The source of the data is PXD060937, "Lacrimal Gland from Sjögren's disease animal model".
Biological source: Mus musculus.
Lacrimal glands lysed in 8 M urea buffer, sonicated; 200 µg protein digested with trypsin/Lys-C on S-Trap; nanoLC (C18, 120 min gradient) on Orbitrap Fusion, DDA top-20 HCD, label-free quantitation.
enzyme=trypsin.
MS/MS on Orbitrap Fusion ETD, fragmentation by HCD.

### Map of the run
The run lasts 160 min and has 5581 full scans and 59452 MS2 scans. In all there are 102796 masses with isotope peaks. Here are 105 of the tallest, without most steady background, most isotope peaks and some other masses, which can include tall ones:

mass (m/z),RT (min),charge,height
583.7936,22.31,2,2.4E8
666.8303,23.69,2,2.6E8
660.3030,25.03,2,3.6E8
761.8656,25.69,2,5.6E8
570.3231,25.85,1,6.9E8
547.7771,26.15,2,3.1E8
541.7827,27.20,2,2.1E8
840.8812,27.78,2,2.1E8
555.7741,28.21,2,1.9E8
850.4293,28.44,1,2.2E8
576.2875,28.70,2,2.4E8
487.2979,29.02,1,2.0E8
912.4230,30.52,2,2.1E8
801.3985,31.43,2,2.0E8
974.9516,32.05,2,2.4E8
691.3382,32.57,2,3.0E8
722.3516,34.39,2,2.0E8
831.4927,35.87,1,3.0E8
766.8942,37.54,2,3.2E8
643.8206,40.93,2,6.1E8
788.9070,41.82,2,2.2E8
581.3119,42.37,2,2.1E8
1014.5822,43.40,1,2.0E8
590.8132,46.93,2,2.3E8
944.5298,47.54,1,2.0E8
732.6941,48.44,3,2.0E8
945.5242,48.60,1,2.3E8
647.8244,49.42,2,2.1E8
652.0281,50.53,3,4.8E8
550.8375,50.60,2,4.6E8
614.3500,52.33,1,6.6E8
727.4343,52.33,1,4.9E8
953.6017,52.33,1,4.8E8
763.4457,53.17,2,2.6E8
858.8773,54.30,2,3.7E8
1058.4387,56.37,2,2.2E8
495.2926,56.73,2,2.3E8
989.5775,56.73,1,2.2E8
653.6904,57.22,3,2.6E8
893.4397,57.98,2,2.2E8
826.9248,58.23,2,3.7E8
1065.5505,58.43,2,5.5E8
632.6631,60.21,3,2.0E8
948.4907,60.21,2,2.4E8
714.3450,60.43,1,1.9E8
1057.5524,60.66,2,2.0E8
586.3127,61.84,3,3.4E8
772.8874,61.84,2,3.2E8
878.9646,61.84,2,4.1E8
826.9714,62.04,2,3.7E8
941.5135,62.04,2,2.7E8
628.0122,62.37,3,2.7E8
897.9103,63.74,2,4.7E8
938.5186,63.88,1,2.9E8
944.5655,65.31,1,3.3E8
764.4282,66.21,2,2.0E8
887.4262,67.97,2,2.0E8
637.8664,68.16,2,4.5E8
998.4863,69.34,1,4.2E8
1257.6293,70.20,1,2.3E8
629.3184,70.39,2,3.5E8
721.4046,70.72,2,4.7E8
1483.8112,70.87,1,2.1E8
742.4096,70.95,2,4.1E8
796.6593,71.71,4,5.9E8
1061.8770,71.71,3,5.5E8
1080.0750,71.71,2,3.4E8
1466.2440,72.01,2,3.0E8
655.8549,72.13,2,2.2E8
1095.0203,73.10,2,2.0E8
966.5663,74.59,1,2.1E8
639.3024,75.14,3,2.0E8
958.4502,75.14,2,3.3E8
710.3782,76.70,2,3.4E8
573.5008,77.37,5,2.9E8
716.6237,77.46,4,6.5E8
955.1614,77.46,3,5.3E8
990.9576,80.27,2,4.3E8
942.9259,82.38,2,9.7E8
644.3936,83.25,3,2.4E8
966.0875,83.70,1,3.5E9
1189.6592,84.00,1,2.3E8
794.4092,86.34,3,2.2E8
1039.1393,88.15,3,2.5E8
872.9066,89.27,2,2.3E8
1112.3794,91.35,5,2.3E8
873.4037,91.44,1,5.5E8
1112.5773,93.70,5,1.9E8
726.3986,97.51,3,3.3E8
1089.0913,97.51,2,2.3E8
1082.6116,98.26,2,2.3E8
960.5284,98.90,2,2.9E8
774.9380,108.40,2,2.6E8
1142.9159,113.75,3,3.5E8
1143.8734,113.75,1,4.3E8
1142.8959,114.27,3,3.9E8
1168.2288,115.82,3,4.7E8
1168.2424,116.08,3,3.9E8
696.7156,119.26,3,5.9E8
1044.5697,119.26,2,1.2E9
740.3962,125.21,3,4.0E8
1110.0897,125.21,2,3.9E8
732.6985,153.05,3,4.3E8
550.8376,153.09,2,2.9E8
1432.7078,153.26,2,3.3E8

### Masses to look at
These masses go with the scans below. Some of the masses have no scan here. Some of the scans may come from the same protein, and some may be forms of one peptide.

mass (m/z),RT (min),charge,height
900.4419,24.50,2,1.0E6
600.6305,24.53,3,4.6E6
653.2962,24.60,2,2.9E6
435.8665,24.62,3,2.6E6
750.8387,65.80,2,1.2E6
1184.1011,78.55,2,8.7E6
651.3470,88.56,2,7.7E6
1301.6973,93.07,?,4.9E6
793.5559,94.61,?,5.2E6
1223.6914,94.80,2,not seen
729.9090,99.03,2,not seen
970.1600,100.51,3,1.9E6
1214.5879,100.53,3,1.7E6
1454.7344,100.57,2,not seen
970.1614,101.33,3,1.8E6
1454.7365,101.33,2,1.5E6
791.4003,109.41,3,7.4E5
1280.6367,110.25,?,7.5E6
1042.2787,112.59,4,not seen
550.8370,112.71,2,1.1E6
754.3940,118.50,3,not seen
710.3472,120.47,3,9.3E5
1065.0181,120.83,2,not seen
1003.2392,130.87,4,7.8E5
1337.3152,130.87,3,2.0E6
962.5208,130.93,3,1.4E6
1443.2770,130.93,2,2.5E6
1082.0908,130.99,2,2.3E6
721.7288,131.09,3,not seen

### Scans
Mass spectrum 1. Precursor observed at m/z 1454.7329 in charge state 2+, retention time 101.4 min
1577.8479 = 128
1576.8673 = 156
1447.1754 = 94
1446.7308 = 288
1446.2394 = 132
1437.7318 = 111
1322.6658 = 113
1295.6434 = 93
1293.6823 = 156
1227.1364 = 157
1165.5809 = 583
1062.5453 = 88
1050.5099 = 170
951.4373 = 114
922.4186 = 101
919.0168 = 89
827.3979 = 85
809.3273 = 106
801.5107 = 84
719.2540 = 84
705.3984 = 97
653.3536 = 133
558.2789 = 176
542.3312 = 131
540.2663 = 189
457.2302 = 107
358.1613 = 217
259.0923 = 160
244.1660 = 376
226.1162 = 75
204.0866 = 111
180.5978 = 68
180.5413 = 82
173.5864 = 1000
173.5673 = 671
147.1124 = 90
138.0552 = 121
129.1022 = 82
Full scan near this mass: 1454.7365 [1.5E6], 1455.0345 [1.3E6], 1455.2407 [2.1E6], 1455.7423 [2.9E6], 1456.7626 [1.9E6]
Peaks accounted for: 147.11 = y1 | 244.17 = y2 | 542.33 = y5 | 705.40 = y6 | 1165.58 = y10 | 1293.68 = y11 | 1576.87 = y14 | 259.09 = b2 | 358.16 = b3 | 457.23 = b4 | 558.28 = b5 | 129.10 = y1-H2O | 1050.51 = y9-H2O | 540.27 = b5-H2O | 653.35 = b6-H2O | 1446.24 = precursor-NH3^2+ | 1446.73 = precursor-NH3^2+ 13C
Match: EEVVTIDTWMQGLLKPTC(mmts)LYGQLPK [90%]

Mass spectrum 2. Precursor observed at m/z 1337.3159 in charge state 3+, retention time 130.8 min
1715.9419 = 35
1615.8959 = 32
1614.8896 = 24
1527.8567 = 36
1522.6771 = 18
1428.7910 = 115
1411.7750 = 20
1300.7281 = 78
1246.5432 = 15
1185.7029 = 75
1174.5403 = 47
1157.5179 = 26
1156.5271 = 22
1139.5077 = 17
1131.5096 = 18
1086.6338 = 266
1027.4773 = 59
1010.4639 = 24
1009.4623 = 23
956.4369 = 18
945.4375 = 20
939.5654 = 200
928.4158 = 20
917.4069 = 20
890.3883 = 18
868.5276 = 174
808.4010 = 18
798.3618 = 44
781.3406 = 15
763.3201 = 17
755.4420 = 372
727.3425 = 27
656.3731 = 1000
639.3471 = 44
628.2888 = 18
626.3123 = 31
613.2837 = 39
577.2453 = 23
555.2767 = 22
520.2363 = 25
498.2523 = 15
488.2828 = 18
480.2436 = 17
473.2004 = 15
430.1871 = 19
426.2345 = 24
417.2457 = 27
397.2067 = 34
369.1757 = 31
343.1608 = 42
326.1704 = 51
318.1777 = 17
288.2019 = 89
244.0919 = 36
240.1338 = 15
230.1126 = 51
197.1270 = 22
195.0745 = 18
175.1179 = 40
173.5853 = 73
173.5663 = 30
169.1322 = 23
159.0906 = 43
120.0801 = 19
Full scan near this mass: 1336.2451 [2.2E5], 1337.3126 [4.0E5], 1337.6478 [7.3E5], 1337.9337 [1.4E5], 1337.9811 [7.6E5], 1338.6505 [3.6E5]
Peaks accounted for: 175.12 = y1 | 288.20 = y2 | 417.25 = y3 | 488.28 = y4 | 656.37 = y6 | 755.44 = y7 | 868.53 = y8 | 939.57 = y9 | 1086.63 = y10 | 1185.70 = y11 | 1300.73 = y12 | 1428.79 = y13 | 1527.86 = y14 | 1614.89 = y15 | 1715.94 = y16 | 230.11 = b2 | 426.23 = b4 | 555.28 = b5 | 626.31 = b6 | 956.44 = b9 | 1027.48 = b10 | 1174.54 = b11 | 639.35 = y6-NH3 | 1411.78 = y13-NH3 | 1009.46 = b10-H2O | 1156.53 = b11-H2O | 1157.52 = b11-NH3 | 169.13 = int PV-CO | 197.13 = int PV | 240.13 = int PAA | 244.09 = int DQ | 326.17 = int PVE | 343.16 = int VQD | 369.18 = int PAAE | 397.21 = int PVEA | 577.25 = int FWDQ | 613.28 = int PVEATD | 120.08 = imm. F | 159.09 = imm. W | 1010.46 = b10-H2O 13C | 1615.90 = y15 13C
Match: TQPVEATDNAFWDQFWADTATSVQDVFALVPAAEIR [99%]

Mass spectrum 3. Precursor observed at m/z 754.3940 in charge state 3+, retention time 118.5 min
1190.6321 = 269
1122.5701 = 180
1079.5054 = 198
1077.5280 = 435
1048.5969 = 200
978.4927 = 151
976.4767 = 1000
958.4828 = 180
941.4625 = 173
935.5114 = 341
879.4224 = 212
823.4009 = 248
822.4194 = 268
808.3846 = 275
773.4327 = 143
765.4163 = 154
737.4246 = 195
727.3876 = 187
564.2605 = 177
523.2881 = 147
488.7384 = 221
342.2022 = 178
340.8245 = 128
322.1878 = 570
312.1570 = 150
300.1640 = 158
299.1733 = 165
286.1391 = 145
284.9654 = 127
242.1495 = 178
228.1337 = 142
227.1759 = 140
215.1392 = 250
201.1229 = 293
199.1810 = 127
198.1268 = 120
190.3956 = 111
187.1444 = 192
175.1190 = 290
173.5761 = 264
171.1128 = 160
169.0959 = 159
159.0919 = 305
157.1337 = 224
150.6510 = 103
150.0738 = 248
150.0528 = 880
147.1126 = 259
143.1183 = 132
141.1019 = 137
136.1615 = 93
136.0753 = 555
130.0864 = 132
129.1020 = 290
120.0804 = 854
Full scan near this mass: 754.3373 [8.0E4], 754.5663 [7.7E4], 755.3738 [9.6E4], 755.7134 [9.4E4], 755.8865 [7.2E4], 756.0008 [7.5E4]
Peaks accounted for: 175.12 = y1 | 322.19 = y2 | 808.38 = y6 | 879.42 = y7 | 976.48 = y8 | 488.74 = y8^2+ | 1077.53 = y9 | 958.48 = b9 | 941.46 = b9-NH3 | 129.10 = a2 | 299.17 = int INA | 120.08 = imm. F
Match: VGC(mmts)LQLINALITPAEELDFR [90%]

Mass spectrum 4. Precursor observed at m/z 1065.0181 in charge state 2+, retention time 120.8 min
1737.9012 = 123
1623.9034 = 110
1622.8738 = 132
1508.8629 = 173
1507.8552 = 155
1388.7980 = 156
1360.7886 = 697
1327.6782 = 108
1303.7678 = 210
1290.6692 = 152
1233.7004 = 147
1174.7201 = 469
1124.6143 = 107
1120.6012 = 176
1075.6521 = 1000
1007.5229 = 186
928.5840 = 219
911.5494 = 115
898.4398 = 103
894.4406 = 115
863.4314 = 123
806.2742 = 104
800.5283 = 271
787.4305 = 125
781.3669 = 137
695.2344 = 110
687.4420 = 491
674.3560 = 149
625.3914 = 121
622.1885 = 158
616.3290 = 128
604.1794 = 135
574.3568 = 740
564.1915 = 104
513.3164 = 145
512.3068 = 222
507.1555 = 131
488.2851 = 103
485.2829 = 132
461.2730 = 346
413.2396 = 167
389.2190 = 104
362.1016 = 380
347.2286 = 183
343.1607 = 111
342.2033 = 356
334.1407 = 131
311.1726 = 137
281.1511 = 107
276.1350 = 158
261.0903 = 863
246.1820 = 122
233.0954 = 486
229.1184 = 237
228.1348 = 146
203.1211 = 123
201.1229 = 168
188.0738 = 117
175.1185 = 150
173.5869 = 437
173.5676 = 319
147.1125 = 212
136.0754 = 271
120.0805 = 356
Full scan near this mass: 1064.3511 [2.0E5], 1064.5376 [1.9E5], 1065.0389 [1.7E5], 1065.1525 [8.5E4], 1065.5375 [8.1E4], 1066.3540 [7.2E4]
Peaks accounted for: 147.11 = y1 | 246.18 = y2 | 347.23 = y3 | 461.27 = y4 | 574.36 = y5 | 687.44 = y6 | 800.53 = y7 | 928.58 = y8 | 1075.65 = y9 | 1174.72 = y10 | 1303.77 = y11 | 1360.79 = y12 | 1507.86 = y13 | 1622.87 = y14 | 1737.90 = y15 | 261.09 = b2 | 507.16 = b4 | 622.19 = b5 | 911.55 = y8-NH3 | 604.18 = b5-H2O | 233.10 = a2 | 201.12 = int TV | 228.13 = int LN | 229.12 = int EV | 276.14 = int FQ | 334.14 = int FGE | 362.10 = int MDD | 389.22 = int FQI | 488.29 = int VFQI | 120.08 = imm. F | 1508.86 = y13 13C
Match: MEMDDFGEVFQIILNTVK [99%]

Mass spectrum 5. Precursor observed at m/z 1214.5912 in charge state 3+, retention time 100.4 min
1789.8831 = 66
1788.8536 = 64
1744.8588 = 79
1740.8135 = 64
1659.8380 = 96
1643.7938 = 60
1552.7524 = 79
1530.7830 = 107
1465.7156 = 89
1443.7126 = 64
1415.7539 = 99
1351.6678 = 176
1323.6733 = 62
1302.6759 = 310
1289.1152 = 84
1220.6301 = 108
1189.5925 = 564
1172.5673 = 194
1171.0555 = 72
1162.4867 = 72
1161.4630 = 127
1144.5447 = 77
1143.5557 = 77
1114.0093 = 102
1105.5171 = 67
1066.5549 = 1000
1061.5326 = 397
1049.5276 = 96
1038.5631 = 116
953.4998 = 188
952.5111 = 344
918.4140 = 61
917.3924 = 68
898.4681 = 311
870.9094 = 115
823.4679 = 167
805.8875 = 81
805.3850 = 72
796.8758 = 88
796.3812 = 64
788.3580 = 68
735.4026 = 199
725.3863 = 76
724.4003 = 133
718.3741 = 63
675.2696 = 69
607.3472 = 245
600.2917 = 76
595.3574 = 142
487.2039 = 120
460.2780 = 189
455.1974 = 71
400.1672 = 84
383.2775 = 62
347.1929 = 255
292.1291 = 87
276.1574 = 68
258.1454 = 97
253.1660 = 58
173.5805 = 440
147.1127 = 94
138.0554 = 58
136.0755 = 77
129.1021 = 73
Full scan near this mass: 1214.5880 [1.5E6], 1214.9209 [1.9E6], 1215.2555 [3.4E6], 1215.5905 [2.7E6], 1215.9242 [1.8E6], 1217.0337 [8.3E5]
Peaks accounted for: 147.11 = y1 | 276.16 = y2 | 347.19 = y3 | 460.28 = y4 | 607.35 = y5 | 735.40 = y6 | 898.47 = y7 | 1061.53 = y8 | 1189.59 = y9 | 1302.68 = y10 | 1415.75 = y11 | 1530.78 = y12 | 1659.84 = y13 | 383.28 = b3 | 595.36 = b5 | 724.40 = b6 | 823.47 = b7 | 952.51 = b8 | 1066.55 = b9 | 1220.63 = b11 | 1351.67 = b12 | 1465.72 = b13 | 1552.75 = b14 | 805.39 = b15^2+ | 1740.81 = b16 | 870.91 = b16^2+ | 1114.01 = b20^2+ | 129.10 = y1-H2O | 258.15 = y2-H2O | 718.37 = y6-NH3 | 1172.57 = y9-NH3 | 253.17 = b2-NH3 | 1049.53 = b9-NH3 | 796.38 = b15-H2O^2+ | 796.88 = b15-NH3^2+ | 1038.56 = a9 | 1323.67 = a12 | 292.13 = int QY | 400.17 = int NPGM | 487.20 = int LEED | 136.08 = imm. Y | 805.89 = b15^2+ 13C
Match: IRLPDEVENPGMNSGMLEEDLIQYYQFLAEK [99%]

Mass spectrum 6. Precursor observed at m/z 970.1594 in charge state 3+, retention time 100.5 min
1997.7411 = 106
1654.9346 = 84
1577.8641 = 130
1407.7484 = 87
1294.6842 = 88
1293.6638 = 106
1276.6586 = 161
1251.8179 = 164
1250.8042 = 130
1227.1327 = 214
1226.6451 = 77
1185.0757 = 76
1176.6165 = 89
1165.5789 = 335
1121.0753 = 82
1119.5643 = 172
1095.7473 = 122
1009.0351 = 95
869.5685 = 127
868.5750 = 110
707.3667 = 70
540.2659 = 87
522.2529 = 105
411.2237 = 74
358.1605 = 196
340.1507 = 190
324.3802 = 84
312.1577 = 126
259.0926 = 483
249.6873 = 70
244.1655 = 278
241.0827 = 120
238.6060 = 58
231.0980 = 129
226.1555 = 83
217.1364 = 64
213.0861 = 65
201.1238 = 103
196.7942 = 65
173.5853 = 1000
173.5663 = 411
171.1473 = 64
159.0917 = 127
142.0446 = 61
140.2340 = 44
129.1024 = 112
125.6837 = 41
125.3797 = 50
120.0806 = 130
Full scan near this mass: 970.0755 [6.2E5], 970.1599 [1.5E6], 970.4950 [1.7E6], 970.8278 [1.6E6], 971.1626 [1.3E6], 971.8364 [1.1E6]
The same neutral mass as scan 1, at another charge. Recurring here: scan 1's b2, b3, y2, y10 and y11.
Peaks accounted for: 244.17 = y2 | 1165.58 = y10 | 1293.66 = y11 | 1119.56 = y19^2+ | 1226.65 = y21^2+ | 259.09 = b2 | 358.16 = b3 | 129.10 = y1-H2O | 226.16 = y2-H2O | 1276.66 = y11-NH3 | 241.08 = b2-H2O | 340.15 = b3-H2O | 540.27 = b5-H2O | 231.10 = a2 | 159.09 = imm. W
Match: EEVVTIDTWMQGLLKPTC(mmts)LYGQLPK [90%]

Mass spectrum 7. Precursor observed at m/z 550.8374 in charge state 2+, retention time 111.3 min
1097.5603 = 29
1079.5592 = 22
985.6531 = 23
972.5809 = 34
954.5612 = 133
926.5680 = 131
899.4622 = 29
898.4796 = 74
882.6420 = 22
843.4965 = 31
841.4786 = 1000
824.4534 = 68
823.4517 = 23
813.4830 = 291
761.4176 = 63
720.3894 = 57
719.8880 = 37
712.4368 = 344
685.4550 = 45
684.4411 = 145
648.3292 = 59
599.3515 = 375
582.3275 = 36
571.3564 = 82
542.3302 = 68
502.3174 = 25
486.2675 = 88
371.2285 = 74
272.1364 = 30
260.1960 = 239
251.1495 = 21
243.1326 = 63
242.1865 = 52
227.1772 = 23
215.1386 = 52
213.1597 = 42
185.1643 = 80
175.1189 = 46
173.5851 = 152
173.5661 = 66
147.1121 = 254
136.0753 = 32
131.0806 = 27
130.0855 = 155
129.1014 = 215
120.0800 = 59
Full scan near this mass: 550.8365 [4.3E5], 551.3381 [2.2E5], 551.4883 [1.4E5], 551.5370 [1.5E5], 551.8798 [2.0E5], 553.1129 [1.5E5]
Peaks accounted for: 147.11 = y1 | 260.20 = y2 | 502.32 = y4 | 486.27 = b4 | 599.35 = b5 | 712.44 = b6 | 841.48 = b7 | 954.56 = b8 | 129.10 = y1-H2O | 130.09 = y1-NH3 | 242.19 = y2-H2O | 371.23 = y3-H2O | 582.33 = b5-NH3 | 824.45 = b7-NH3 | 571.36 = a5 | 684.44 = a6 | 813.48 = a7 | 926.57 = a8 | 542.33 = precursor-NH3^2+ | 215.14 = int LE-CO | 227.18 = int LL | 243.13 = int LE
Match: SRLELLELK [85%]

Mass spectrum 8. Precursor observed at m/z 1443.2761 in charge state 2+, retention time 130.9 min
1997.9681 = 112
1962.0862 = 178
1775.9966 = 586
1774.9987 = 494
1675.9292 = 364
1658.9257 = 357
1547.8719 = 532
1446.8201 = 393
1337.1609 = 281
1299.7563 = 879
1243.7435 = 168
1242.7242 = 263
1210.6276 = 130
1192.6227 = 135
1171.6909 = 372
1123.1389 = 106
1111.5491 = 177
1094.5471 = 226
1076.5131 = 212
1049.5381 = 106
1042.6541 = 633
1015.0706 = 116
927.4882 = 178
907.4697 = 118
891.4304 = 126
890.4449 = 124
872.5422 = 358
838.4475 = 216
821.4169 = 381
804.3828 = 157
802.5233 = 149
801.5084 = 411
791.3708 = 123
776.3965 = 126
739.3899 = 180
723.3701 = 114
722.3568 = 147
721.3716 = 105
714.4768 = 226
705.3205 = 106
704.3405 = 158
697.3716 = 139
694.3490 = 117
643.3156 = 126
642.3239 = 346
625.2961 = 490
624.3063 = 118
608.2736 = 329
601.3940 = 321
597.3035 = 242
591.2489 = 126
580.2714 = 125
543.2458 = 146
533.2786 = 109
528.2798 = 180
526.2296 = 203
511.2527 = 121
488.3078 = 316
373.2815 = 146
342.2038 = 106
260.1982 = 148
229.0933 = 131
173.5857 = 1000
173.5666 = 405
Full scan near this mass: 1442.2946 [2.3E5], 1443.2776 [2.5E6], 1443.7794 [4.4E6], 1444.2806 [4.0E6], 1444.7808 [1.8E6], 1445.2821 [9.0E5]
Peaks accounted for: 260.20 = y2 | 373.28 = y3 | 488.31 = y4 | 601.39 = y5 | 714.48 = y6 | 801.51 = y7 | 872.54 = y8 | 1042.65 = y10 | 1171.69 = y11 | 1242.72 = y12 | 1299.76 = y13 | 1446.82 = y14 | 1547.87 = y15 | 1675.93 = y16 | 1775.00 = y17 | 528.28 = b5 | 642.32 = b6 | 838.45 = b8 | 1111.55 = b10 | 1210.63 = b11 | 511.25 = b5-NH3 | 624.31 = b6-H2O | 625.30 = b6-NH3 | 721.37 = b7-H2O | 722.36 = b7-NH3 | 821.42 = b8-NH3 | 907.47 = b9-H2O | 1192.62 = b11-H2O | 229.09 = int NN | 342.20 = int LLD | 697.37 = int PVSWVQ | 1776.00 = y17 13C
Match: VSLNNNPVSWVQTFGAEGLASLLDILK [99%]

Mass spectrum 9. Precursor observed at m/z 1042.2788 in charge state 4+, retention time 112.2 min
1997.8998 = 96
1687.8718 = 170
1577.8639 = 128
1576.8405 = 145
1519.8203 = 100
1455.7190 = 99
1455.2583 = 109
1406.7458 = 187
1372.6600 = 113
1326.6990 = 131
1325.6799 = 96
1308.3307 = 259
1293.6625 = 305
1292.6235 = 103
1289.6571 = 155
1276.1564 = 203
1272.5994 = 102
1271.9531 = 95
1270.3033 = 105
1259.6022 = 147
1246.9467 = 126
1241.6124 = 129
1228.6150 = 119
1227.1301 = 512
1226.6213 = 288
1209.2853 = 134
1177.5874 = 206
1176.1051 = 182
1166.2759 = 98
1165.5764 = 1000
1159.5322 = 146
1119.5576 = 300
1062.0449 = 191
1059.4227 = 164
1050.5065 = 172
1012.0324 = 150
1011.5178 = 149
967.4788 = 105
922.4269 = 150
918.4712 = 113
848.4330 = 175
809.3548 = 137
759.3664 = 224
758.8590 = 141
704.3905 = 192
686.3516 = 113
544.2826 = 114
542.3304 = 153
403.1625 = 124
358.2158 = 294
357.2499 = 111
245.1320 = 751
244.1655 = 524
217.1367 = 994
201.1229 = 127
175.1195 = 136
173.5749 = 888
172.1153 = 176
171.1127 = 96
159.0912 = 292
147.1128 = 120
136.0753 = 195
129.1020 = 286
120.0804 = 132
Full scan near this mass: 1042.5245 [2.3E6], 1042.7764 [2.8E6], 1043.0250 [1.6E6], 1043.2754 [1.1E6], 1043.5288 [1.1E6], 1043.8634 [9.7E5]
Relative to scan 6, this peptide measures about 1257.63 Da heavier. The peaks in common include scan 6's y2, y10, y11, y19^2+ and y21^2+.
Peaks accounted for: 147.11 = y1 | 244.17 = y2 | 357.25 = y3 | 542.33 = y5 | 967.48 = y8 | 1165.58 = y10 | 1293.66 = y11 | 1406.75 = y12 | 1519.82 = y13 | 1576.84 = y14 | 918.47 = y16^2+ | 1011.52 = y17^2+ | 1062.04 = y18^2+ | 1119.56 = y19^2+ | 1176.11 = y20^2+ | 1226.62 = y21^2+ | 1276.16 = y22^2+ | 1325.68 = y23^2+ | 1270.30 = y33^3+ | 245.13 = b2 | 358.22 = b3 | 544.28 = b5 | 758.86 = b13^2+ | 1308.33 = b34^3+ | 129.10 = y1-H2O | 1050.51 = y9-H2O | 1687.87 = y15-NH3 | 1241.61 = b11-NH3 | 217.14 = a2 | 171.11 = int GL | 201.12 = int VT | 403.16 = int DTW | 136.08 = imm. Y | 159.09 = imm. W | 759.37 = b13^2+ 13C | 1227.13 = y21^2+ 13C
Match: MLLADQGQSWKEEVVTIDTWMQGLLKPTC(mmts)LYGQLPK [99%]

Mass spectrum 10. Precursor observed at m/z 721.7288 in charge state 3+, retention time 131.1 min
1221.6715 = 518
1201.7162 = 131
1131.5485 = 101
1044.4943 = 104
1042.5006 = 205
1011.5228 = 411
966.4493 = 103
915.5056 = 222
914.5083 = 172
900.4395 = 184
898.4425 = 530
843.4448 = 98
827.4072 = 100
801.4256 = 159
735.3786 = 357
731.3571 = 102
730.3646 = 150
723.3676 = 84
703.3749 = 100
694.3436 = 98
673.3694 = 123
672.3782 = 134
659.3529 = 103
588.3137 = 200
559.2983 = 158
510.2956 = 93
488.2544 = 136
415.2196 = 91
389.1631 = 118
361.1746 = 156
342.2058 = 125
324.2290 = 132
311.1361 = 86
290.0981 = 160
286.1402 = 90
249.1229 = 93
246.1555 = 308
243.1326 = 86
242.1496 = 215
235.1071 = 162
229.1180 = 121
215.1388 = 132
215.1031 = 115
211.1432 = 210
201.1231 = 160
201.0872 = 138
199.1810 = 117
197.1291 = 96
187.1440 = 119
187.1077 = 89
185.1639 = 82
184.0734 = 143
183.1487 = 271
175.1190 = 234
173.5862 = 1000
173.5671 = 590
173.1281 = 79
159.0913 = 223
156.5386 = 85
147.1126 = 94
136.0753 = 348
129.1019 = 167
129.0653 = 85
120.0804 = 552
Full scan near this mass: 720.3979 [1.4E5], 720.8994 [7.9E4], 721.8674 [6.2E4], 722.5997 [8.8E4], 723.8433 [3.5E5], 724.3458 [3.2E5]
Peaks accounted for: 175.12 = y1 | 246.16 = y2 | 588.31 = y5 | 735.38 = y6 | 898.44 = y7 | 1011.52 = y8 | 1221.67 = y10 | 290.10 = b3 | 389.16 = b4 | 730.36 = b7 | 843.44 = b8 | 286.14 = y5-NH3^2+ | 361.17 = a4 | 324.23 = int PIL | 415.22 = int SDVL | 120.08 = imm. F | 136.08 = imm. Y
Match: SSDVLDILVPILYFLNDAR [99%]

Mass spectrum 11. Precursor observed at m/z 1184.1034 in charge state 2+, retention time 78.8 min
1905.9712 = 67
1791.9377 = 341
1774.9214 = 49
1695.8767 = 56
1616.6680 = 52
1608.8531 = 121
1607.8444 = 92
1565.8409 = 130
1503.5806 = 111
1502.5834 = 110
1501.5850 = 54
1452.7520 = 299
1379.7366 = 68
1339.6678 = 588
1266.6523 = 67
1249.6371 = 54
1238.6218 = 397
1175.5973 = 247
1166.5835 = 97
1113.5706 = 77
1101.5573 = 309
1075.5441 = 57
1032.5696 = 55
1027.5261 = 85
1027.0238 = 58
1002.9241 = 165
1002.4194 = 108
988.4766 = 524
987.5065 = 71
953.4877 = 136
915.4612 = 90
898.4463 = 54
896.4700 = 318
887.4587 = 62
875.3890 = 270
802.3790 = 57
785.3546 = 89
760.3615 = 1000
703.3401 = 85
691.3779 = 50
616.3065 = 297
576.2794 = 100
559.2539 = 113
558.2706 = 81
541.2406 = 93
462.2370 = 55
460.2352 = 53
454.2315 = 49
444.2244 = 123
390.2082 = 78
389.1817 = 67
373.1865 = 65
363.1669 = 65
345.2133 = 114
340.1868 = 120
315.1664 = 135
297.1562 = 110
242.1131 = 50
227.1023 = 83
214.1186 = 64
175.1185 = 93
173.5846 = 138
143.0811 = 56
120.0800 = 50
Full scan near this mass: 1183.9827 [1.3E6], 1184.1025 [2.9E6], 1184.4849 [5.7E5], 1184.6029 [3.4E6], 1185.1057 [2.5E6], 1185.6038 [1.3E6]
Peaks accounted for: 175.12 = y1 | 390.21 = y3 | 616.31 = y5 | 703.34 = y6 | 760.36 = y7 | 875.39 = y8 | 988.48 = y9 | 1101.56 = y10 | 1238.62 = y11 | 1339.67 = y12 | 1452.75 = y13 | 1565.84 = y14 | 1791.94 = y16 | 896.47 = y16^2+ | 1905.97 = y17 | 953.49 = y17^2+ | 1027.02 = y18^2+ | 143.08 = b2 | 214.12 = b3 | 315.17 = b4 | 462.24 = b5 | 576.28 = b6 | 802.38 = b8 | 915.46 = b9 | 1266.65 = b12 | 1379.74 = b13 | 1607.84 = b15 | 373.19 = y3-NH3 | 1774.92 = y16-NH3 | 887.46 = y16-H2O^2+ | 297.16 = b4-H2O | 444.22 = b5-H2O | 558.27 = b6-H2O | 559.25 = b6-NH3 | 785.35 = b8-NH3 | 1249.64 = b12-NH3 | 1175.60 = precursor-NH3^2+ | 227.10 = int PE | 242.11 = int GSP | 340.19 = int PEL | 363.17 = int TFN | 454.23 = int NPEL | 691.38 = int PELITH | 120.08 = imm. F | 1027.53 = y18^2+ 13C | 1608.85 = b15 13C
Match: AAATFNPELITHILDGSPENTR [99%]

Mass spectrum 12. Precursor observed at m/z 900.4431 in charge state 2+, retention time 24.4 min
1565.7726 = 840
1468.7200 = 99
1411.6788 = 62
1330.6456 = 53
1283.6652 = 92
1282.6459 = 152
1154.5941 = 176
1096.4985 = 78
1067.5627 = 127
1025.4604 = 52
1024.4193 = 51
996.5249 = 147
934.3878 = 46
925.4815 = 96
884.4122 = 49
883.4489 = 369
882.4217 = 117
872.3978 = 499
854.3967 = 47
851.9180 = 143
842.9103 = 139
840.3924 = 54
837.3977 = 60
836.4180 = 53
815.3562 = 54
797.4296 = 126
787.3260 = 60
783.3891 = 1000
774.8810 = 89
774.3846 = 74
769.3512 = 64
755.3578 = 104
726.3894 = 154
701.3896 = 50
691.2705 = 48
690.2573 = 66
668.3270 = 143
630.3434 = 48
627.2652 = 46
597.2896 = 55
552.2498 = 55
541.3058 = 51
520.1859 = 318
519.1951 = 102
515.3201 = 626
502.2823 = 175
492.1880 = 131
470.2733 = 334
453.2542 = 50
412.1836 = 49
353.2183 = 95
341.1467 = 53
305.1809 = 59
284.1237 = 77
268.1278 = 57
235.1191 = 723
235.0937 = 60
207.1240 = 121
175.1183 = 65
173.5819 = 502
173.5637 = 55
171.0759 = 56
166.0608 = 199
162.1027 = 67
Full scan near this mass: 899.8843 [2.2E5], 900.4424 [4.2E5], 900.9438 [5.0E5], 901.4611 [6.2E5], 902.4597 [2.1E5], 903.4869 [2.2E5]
Peaks accounted for: 175.12 = y1 | 470.27 = y4 | 541.31 = y5 | 726.39 = y8 | 797.43 = y9 | 925.48 = y10 | 996.52 = y11 | 1067.56 = y12 | 1154.59 = y13 | 1282.65 = y15 | 1468.72 = y17 | 1565.77 = y18 | 783.39 = y18^2+ | 851.92 = y19^2+ | 235.12 = b2 | 774.38 = y18-H2O^2+ | 774.88 = y18-NH3^2+ | 842.91 = y19-H2O^2+ | 207.12 = a2 | 284.12 = int PGE | 341.15 = int PGEG | 412.18 = int PGEGA
Match: PHPGEGASAAQAGGAAPPTR [99%]

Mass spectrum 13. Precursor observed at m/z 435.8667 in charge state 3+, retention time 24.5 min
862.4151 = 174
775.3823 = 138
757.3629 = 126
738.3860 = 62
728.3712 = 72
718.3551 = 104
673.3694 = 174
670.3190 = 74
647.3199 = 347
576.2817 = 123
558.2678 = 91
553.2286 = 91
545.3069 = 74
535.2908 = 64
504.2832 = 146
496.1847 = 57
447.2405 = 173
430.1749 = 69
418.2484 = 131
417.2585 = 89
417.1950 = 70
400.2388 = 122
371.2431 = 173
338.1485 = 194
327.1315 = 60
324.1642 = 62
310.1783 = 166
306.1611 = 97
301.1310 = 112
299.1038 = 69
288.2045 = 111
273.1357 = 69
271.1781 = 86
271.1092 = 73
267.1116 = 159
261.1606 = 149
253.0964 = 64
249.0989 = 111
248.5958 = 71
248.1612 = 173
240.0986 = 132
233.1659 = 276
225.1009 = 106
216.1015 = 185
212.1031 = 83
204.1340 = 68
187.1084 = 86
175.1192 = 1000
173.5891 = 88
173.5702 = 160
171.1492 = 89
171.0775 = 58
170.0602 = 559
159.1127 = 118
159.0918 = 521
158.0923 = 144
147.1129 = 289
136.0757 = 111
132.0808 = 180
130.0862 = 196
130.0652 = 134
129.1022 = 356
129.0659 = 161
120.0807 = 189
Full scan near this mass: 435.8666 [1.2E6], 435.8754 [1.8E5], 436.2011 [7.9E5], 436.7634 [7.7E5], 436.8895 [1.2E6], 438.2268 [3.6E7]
Peaks accounted for: 147.11 = y1 | 310.18 = y2 | 447.24 = y3 | 576.28 = y4 | 647.32 = y5 | 324.16 = y5^2+ | 718.36 = y6 | 775.38 = y7 | 862.42 = y8 | 129.10 = y1-H2O | 130.09 = y1-NH3 | 558.27 = y4-H2O | 757.36 = y7-H2O | 216.10 = int SGA | 338.15 = int AEH | 430.17 = int EHY | 136.08 = imm. Y | 159.09 = imm. W
Match: WEQSGAAEHYK [99%]

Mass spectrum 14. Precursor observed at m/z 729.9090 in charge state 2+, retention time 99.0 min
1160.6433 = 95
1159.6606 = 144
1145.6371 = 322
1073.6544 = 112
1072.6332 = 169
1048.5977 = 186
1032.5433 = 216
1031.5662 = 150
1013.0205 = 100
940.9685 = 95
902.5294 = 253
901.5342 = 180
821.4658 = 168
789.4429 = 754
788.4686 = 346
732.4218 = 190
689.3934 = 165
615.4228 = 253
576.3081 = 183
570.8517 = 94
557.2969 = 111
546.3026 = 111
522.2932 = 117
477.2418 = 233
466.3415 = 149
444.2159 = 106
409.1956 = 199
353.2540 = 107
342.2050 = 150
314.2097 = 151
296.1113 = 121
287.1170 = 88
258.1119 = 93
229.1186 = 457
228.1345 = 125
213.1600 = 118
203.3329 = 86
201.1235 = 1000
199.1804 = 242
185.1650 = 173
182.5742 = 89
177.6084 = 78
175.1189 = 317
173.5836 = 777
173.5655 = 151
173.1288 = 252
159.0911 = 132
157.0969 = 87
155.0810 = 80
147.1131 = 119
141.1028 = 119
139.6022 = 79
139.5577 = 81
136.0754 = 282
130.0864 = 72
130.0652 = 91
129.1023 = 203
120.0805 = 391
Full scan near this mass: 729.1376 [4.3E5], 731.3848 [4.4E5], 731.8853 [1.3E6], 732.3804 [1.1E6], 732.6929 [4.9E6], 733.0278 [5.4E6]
Peaks accounted for: 147.11 = y1 | 296.11 = y2 | 409.20 = y3 | 732.42 = y6 | 789.44 = y7 | 902.53 = y8 | 1072.63 = y10 | 1159.66 = y11 | 229.12 = b2 | 444.22 = b5 | 557.30 = b6 | 129.10 = y1-H2O | 130.09 = y1-NH3 | 201.12 = a2
Match: DIASGLIGPLILC(mmts)K [99%]

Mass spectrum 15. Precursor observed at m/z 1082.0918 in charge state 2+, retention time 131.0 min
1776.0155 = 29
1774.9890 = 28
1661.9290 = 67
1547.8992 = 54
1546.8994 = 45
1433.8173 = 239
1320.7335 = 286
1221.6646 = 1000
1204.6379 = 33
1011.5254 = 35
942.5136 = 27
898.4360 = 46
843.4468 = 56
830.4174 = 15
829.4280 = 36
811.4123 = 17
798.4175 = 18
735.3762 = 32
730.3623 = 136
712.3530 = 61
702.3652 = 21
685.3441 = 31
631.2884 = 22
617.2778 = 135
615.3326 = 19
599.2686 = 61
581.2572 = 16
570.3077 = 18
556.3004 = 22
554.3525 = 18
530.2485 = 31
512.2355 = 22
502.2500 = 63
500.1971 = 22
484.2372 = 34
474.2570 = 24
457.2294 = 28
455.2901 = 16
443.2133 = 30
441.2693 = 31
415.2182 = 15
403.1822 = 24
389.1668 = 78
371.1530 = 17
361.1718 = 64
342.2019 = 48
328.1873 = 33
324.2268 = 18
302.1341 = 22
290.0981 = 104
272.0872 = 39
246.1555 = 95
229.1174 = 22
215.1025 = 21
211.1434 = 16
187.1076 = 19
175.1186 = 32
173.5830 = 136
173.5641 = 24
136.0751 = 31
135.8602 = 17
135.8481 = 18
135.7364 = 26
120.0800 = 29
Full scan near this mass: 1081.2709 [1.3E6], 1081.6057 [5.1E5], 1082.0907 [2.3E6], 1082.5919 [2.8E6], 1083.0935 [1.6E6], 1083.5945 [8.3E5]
Same neutral mass as scan 10, at another charge and at about the same time. Recurring here: that scan's b7, b8, y1, y2, y6, y7, y8 and y10.
Peaks accounted for: 175.12 = y1 | 246.16 = y2 | 735.38 = y6 | 898.44 = y7 | 1011.53 = y8 | 1221.66 = y10 | 1320.73 = y11 | 1433.82 = y12 | 1546.90 = y13 | 1661.93 = y14 | 290.10 = b3 | 389.17 = b4 | 502.25 = b5 | 617.28 = b6 | 730.36 = b7 | 843.45 = b8 | 942.51 = b9 | 1204.64 = y10-NH3 | 272.09 = b3-H2O | 371.15 = b4-H2O | 484.24 = b5-H2O | 599.27 = b6-H2O | 712.35 = b7-H2O | 361.17 = a4 | 474.26 = a5 | 702.37 = a7 | 187.11 = int DV-CO | 211.14 = int PI | 215.10 = int DV | 229.12 = int LD | 302.13 = int SDV | 324.23 = int PIL | 328.19 = int DVL | 342.20 = int LDI | 415.22 = int SDVL | 441.27 = int VLDI | 443.21 = int DVLD | 120.08 = imm. F | 136.08 = imm. Y | 1547.90 = y13 13C
Match: SSDVLDILVPILYFLNDAR [99%]

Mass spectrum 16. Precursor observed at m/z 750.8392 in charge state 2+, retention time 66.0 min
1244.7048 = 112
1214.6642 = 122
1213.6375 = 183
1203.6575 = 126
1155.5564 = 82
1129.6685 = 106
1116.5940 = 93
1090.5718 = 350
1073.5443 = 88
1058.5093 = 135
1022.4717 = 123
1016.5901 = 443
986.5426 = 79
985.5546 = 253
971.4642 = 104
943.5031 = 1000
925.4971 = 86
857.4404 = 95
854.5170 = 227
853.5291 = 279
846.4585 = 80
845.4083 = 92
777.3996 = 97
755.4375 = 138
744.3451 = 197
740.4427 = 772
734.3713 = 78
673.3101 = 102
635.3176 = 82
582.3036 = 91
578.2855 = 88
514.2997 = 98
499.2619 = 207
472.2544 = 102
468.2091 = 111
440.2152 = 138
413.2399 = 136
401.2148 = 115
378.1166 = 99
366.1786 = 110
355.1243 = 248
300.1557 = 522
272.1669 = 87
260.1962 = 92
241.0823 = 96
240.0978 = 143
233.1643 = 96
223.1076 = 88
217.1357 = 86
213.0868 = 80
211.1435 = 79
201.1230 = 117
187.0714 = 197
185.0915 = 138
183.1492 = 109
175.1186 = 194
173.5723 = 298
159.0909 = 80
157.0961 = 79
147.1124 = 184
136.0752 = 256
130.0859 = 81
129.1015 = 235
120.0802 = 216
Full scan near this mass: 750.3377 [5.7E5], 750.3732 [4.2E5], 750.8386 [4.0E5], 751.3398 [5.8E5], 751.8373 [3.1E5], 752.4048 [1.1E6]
Peaks accounted for: 147.11 = y1 | 673.31 = y5 | 744.35 = y6 | 857.44 = y7 | 971.46 = y8 | 1058.51 = y9 | 1155.56 = y10 | 578.29 = y10^2+ | 129.10 = y1-H2O | 130.09 = y1-NH3 | 241.08 = b2-H2O | 136.08 = imm. Y
Match: EESPSNLATLC(mmts)YK [90%]
Probably co-isolated: SSNPMMVLQLPER (2+), giving 175.12 = y1 | 401.21 = y3 | 514.30 = y4 | 854.52 = y7 | 985.55 = y8 | 1116.59 = y9

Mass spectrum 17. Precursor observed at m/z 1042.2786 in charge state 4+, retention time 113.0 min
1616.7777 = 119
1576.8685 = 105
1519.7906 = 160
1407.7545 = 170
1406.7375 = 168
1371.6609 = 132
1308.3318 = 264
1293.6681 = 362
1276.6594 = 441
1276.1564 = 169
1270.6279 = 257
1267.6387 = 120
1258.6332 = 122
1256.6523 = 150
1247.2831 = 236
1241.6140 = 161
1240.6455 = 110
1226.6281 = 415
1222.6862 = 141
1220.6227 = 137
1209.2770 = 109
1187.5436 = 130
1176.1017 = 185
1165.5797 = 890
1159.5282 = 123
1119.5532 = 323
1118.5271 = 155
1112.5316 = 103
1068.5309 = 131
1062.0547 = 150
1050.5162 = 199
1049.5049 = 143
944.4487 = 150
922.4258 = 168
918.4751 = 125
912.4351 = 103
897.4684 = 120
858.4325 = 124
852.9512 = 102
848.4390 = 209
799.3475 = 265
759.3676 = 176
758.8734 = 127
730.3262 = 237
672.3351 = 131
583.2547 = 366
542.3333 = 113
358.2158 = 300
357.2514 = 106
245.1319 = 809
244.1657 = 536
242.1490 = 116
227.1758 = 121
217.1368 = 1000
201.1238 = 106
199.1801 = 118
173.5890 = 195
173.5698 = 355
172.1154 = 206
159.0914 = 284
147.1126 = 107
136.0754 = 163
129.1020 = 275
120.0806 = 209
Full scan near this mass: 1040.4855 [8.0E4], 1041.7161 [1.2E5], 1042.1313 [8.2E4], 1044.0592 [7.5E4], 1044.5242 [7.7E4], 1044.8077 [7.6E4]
The same precursor as scan 9. Shared peaks include scan 9's y12, y14, y16^2+, y18^2+, y19^2+, y20^2+, y21^2+ and y22^2+.
Peaks accounted for: 147.11 = y1 | 244.17 = y2 | 357.25 = y3 | 542.33 = y5 | 1068.53 = y9 | 1165.58 = y10 | 1293.67 = y11 | 1406.74 = y12 | 1576.87 = y14 | 852.95 = y15^2+ | 918.48 = y16^2+ | 1062.05 = y18^2+ | 1119.55 = y19^2+ | 1176.10 = y20^2+ | 1226.63 = y21^2+ | 1276.16 = y22^2+ | 245.13 = b2 | 358.22 = b3 | 672.34 = b6 | 944.45 = b9 | 1258.63 = b11 | 758.87 = b13^2+ | 1270.63 = b33^3+ | 1308.33 = b34^3+ | 129.10 = y1-H2O | 1050.52 = y9-H2O | 1276.66 = y11-NH3 | 1267.64 = y22-NH3^2+ | 1112.53 = b10-H2O | 1241.61 = b11-NH3 | 1371.66 = b24-H2O^2+ | 217.14 = a2 | 199.18 = int LL-CO | 201.12 = int VT | 227.18 = int LL | 242.15 = int QL | 136.08 = imm. Y | 159.09 = imm. W
Match: MLLADQGQSWKEEVVTIDTWMQGLLKPTC(mmts)LYGQLPK [99%]

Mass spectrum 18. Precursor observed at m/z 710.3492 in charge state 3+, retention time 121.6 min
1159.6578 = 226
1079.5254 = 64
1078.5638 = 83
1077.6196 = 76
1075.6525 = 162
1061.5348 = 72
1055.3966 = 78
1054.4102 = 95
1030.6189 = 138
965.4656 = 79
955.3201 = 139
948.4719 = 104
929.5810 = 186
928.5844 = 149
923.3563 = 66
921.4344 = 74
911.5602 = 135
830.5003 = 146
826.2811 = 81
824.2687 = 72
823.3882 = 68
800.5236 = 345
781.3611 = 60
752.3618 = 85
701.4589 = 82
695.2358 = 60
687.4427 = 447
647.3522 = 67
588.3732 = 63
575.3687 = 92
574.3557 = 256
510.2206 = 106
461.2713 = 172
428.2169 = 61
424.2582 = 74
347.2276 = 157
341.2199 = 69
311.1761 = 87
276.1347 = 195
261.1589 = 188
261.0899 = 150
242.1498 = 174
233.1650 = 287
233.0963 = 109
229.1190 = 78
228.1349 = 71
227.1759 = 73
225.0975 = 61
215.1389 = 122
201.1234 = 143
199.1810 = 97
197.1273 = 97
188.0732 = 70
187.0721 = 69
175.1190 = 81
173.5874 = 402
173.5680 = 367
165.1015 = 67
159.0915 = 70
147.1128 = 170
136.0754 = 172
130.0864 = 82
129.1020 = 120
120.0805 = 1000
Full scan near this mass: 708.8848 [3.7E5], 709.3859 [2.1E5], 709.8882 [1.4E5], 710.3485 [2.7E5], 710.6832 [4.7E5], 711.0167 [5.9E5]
The same neutral mass as scan 4, in a different charge state. Shared peaks include scan 4's y1, y3, y4, y5, y6, y7, y8 and y9.
Peaks accounted for: 147.11 = y1 | 347.23 = y3 | 461.27 = y4 | 574.36 = y5 | 687.44 = y6 | 800.52 = y7 | 928.58 = y8 | 1075.65 = y9 | 261.09 = b2 | 826.28 = b7 | 955.32 = b8 | 129.10 = y1-H2O | 130.09 = y1-NH3 | 911.56 = y8-NH3 | 233.10 = a2 | 341.22 = int ILN | 120.08 = imm. F
Match: MEMDDFGEVFQIILNTVK [99%]

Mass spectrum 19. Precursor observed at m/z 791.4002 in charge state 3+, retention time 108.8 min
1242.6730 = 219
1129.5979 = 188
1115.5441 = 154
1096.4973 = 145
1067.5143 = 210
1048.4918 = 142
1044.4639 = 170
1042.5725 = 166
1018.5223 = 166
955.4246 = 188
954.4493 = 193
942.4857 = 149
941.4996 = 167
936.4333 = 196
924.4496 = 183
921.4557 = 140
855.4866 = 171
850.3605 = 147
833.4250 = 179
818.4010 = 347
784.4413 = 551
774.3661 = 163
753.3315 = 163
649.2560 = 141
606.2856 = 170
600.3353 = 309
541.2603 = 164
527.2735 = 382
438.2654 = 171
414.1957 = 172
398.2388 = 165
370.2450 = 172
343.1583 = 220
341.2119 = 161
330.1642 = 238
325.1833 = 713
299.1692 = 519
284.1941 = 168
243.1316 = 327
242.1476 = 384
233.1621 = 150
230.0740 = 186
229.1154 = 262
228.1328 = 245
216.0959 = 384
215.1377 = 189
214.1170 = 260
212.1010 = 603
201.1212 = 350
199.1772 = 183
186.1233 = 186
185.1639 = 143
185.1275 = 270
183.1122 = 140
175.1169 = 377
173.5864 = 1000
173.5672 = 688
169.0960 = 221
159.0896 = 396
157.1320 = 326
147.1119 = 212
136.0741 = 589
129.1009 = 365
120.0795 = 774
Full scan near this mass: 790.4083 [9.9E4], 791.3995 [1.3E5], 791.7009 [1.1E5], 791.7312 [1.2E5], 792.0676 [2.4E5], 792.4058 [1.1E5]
Peaks accounted for: 784.44 = y7 | 855.49 = y8 | 185.13 = b2 | 299.17 = b3 | 398.24 = b4 | 527.27 = b5 | 954.45 = b10 | 1067.51 = b11 | 242.15 = y2-H2O | 243.13 = y2-NH3 | 330.16 = y3-NH3 | 936.43 = b10-H2O | 157.13 = a2 | 370.25 = a4
Match: ALNVEPDGTGLTC(mmts)SLAPNILSQL [90%]

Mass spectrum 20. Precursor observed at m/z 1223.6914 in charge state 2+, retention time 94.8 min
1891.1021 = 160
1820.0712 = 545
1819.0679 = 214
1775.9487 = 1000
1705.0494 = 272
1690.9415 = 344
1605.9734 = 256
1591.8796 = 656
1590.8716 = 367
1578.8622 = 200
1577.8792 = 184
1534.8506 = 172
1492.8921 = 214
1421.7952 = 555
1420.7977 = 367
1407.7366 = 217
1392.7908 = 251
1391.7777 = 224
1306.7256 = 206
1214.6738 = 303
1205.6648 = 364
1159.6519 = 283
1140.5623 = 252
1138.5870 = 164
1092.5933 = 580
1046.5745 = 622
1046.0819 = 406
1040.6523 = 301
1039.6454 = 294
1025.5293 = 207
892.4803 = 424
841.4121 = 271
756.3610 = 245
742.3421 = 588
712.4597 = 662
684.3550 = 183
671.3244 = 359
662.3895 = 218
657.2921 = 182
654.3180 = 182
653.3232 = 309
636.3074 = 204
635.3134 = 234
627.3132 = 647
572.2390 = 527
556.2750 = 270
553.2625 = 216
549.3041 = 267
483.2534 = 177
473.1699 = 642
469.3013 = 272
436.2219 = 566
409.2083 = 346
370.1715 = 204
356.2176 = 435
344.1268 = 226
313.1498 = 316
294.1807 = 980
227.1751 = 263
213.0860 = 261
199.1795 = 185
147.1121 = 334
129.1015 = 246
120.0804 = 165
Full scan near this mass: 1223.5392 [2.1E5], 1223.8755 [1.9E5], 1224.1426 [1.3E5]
Peaks accounted for: 147.11 = y1 | 294.18 = y2 | 409.21 = y3 | 556.28 = y4 | 627.31 = y5 | 742.34 = y6 | 841.41 = y7 | 1025.53 = y9 | 1407.74 = y13 | 1046.08 = y19^2+ | 227.18 = b2 | 356.22 = b3 | 469.30 = b4 | 1039.65 = b9 | 1492.89 = b14 | 1605.97 = b15 | 1705.05 = b16 | 1820.07 = b17 | 1891.10 = b18 | 129.10 = y1-H2O | 199.18 = a2 | 1214.67 = precursor-H2O^2+ | 120.08 = imm. F | 1040.65 = b9 13C | 1046.57 = y19^2+ 13C
Match: ILELLTVTRPN(deam)AVALVDAFDFK [80%]

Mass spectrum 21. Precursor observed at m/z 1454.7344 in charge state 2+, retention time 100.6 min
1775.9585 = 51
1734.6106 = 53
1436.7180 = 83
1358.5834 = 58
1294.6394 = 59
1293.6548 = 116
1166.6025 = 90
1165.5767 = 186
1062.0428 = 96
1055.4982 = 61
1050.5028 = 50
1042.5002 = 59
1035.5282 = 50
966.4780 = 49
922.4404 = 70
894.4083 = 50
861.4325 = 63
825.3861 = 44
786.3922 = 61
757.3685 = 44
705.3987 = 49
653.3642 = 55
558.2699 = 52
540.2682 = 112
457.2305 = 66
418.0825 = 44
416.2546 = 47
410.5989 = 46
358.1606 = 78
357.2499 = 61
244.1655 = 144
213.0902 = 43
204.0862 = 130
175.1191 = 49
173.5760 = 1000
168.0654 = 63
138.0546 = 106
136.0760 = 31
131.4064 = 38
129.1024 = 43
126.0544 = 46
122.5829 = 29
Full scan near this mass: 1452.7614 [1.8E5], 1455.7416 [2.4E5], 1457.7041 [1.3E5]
Same neutral mass as scan 6, in a different charge state and at about the same time. The peaks in common include that scan's b3, y2, y10 and y11.
Peaks accounted for: 244.17 = y2 | 357.25 = y3 | 705.40 = y6 | 1165.58 = y10 | 1293.65 = y11 | 1062.04 = y18^2+ | 358.16 = b3 | 457.23 = b4 | 558.27 = b5 | 786.39 = b7 | 129.10 = y1-H2O | 1050.50 = y9-H2O | 540.27 = b5-H2O | 1055.50 = b9-H2O | 136.08 = imm. Y
Match: EEVVTIDTWMQGLLKPTC(mmts)LYGQLPK [90%]

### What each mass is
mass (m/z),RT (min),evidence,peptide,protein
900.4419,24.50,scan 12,PHPGEGASAAQAGGAAPPTR,Copz2
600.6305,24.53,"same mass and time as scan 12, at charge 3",PHPGEGASAAQAGGAAPPTR,Copz2
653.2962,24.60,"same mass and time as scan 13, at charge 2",WEQSGAAEHYK,H2-D1
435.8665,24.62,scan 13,WEQSGAAEHYK,H2-D1
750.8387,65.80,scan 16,EESPSNLATLC(mmts)YK,Hid1
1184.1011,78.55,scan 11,AAATFNPELITHILDGSPENTR,Acox1
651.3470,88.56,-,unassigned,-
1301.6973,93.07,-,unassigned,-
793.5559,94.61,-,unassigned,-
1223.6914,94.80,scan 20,ILELLTVTRPN(deam)AVALVDAFDFK (uncertain),"Acox1, if the peptide is right"
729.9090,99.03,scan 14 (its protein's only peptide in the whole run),DIASGLIGPLILC(mmts)K,Cp (rests on one peptide)
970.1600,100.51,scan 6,EEVVTIDTWMQGLLKPTC(mmts)LYGQLPK,Gstp1 (or a close relative)
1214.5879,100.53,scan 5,IRLPDEVENPGMNSGMLEEDLIQYYQFLAEK,Sel1l
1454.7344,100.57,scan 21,EEVVTIDTWMQGLLKPTC(mmts)LYGQLPK,Gstp1 (or a close relative)
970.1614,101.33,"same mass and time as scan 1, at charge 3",EEVVTIDTWMQGLLKPTC(mmts)LYGQLPK,Gstp1 (or a close relative)
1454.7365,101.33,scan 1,EEVVTIDTWMQGLLKPTC(mmts)LYGQLPK,Gstp1 (or a close relative)
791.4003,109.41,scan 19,ALNVEPDGTGLTC(mmts)SLAPNILSQL,Prdx5
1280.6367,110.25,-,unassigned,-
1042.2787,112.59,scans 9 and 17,MLLADQGQSWKEEVVTIDTWMQGLLKPTC(mmts)LYGQLPK,Gstp1 (or a close relative)
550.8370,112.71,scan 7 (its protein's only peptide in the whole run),SRLELLELK,Sh3d21 (rests on one peptide)
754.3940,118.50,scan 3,VGC(mmts)LQLINALITPAEELDFR,Diaph1
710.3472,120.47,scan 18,MEMDDFGEVFQIILNTVK,Diaph1
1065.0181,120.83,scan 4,MEMDDFGEVFQIILNTVK,Diaph1
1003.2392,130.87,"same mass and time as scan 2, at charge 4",TQPVEATDNAFWDQFWADTATSVQDVFALVPAAEIR,Hid1
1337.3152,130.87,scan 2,TQPVEATDNAFWDQFWADTATSVQDVFALVPAAEIR,Hid1
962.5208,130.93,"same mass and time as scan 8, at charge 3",VSLNNNPVSWVQTFGAEGLASLLDILK,Diaph1
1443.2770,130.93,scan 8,VSLNNNPVSWVQTFGAEGLASLLDILK,Diaph1
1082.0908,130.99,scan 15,SSDVLDILVPILYFLNDAR,Hid1
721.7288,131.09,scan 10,SSDVLDILVPILYFLNDAR,Hid1

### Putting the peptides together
- Scans 1, 6, 9, 17 and 21: 2 peptides of Glutathione S-transferase P 1 (Gstp1, P19157). These scans cover residues 20-55 of its 210 residues. Each could also come from a close relative.
- Scans 2, 10, 15 and 16: 3 peptides of Protein HID1 (Hid1, Q8R1F6). These scans cover residues 21-56, 60-72 and 392-410 of its 788 residues.
- Scans 3, 4, 8 and 18: 3 peptides of Protein diaphanous homolog 1 (Diaph1, O08808). These scans cover residues 161-187, 303-322 and 376-393 of its 1255 residues.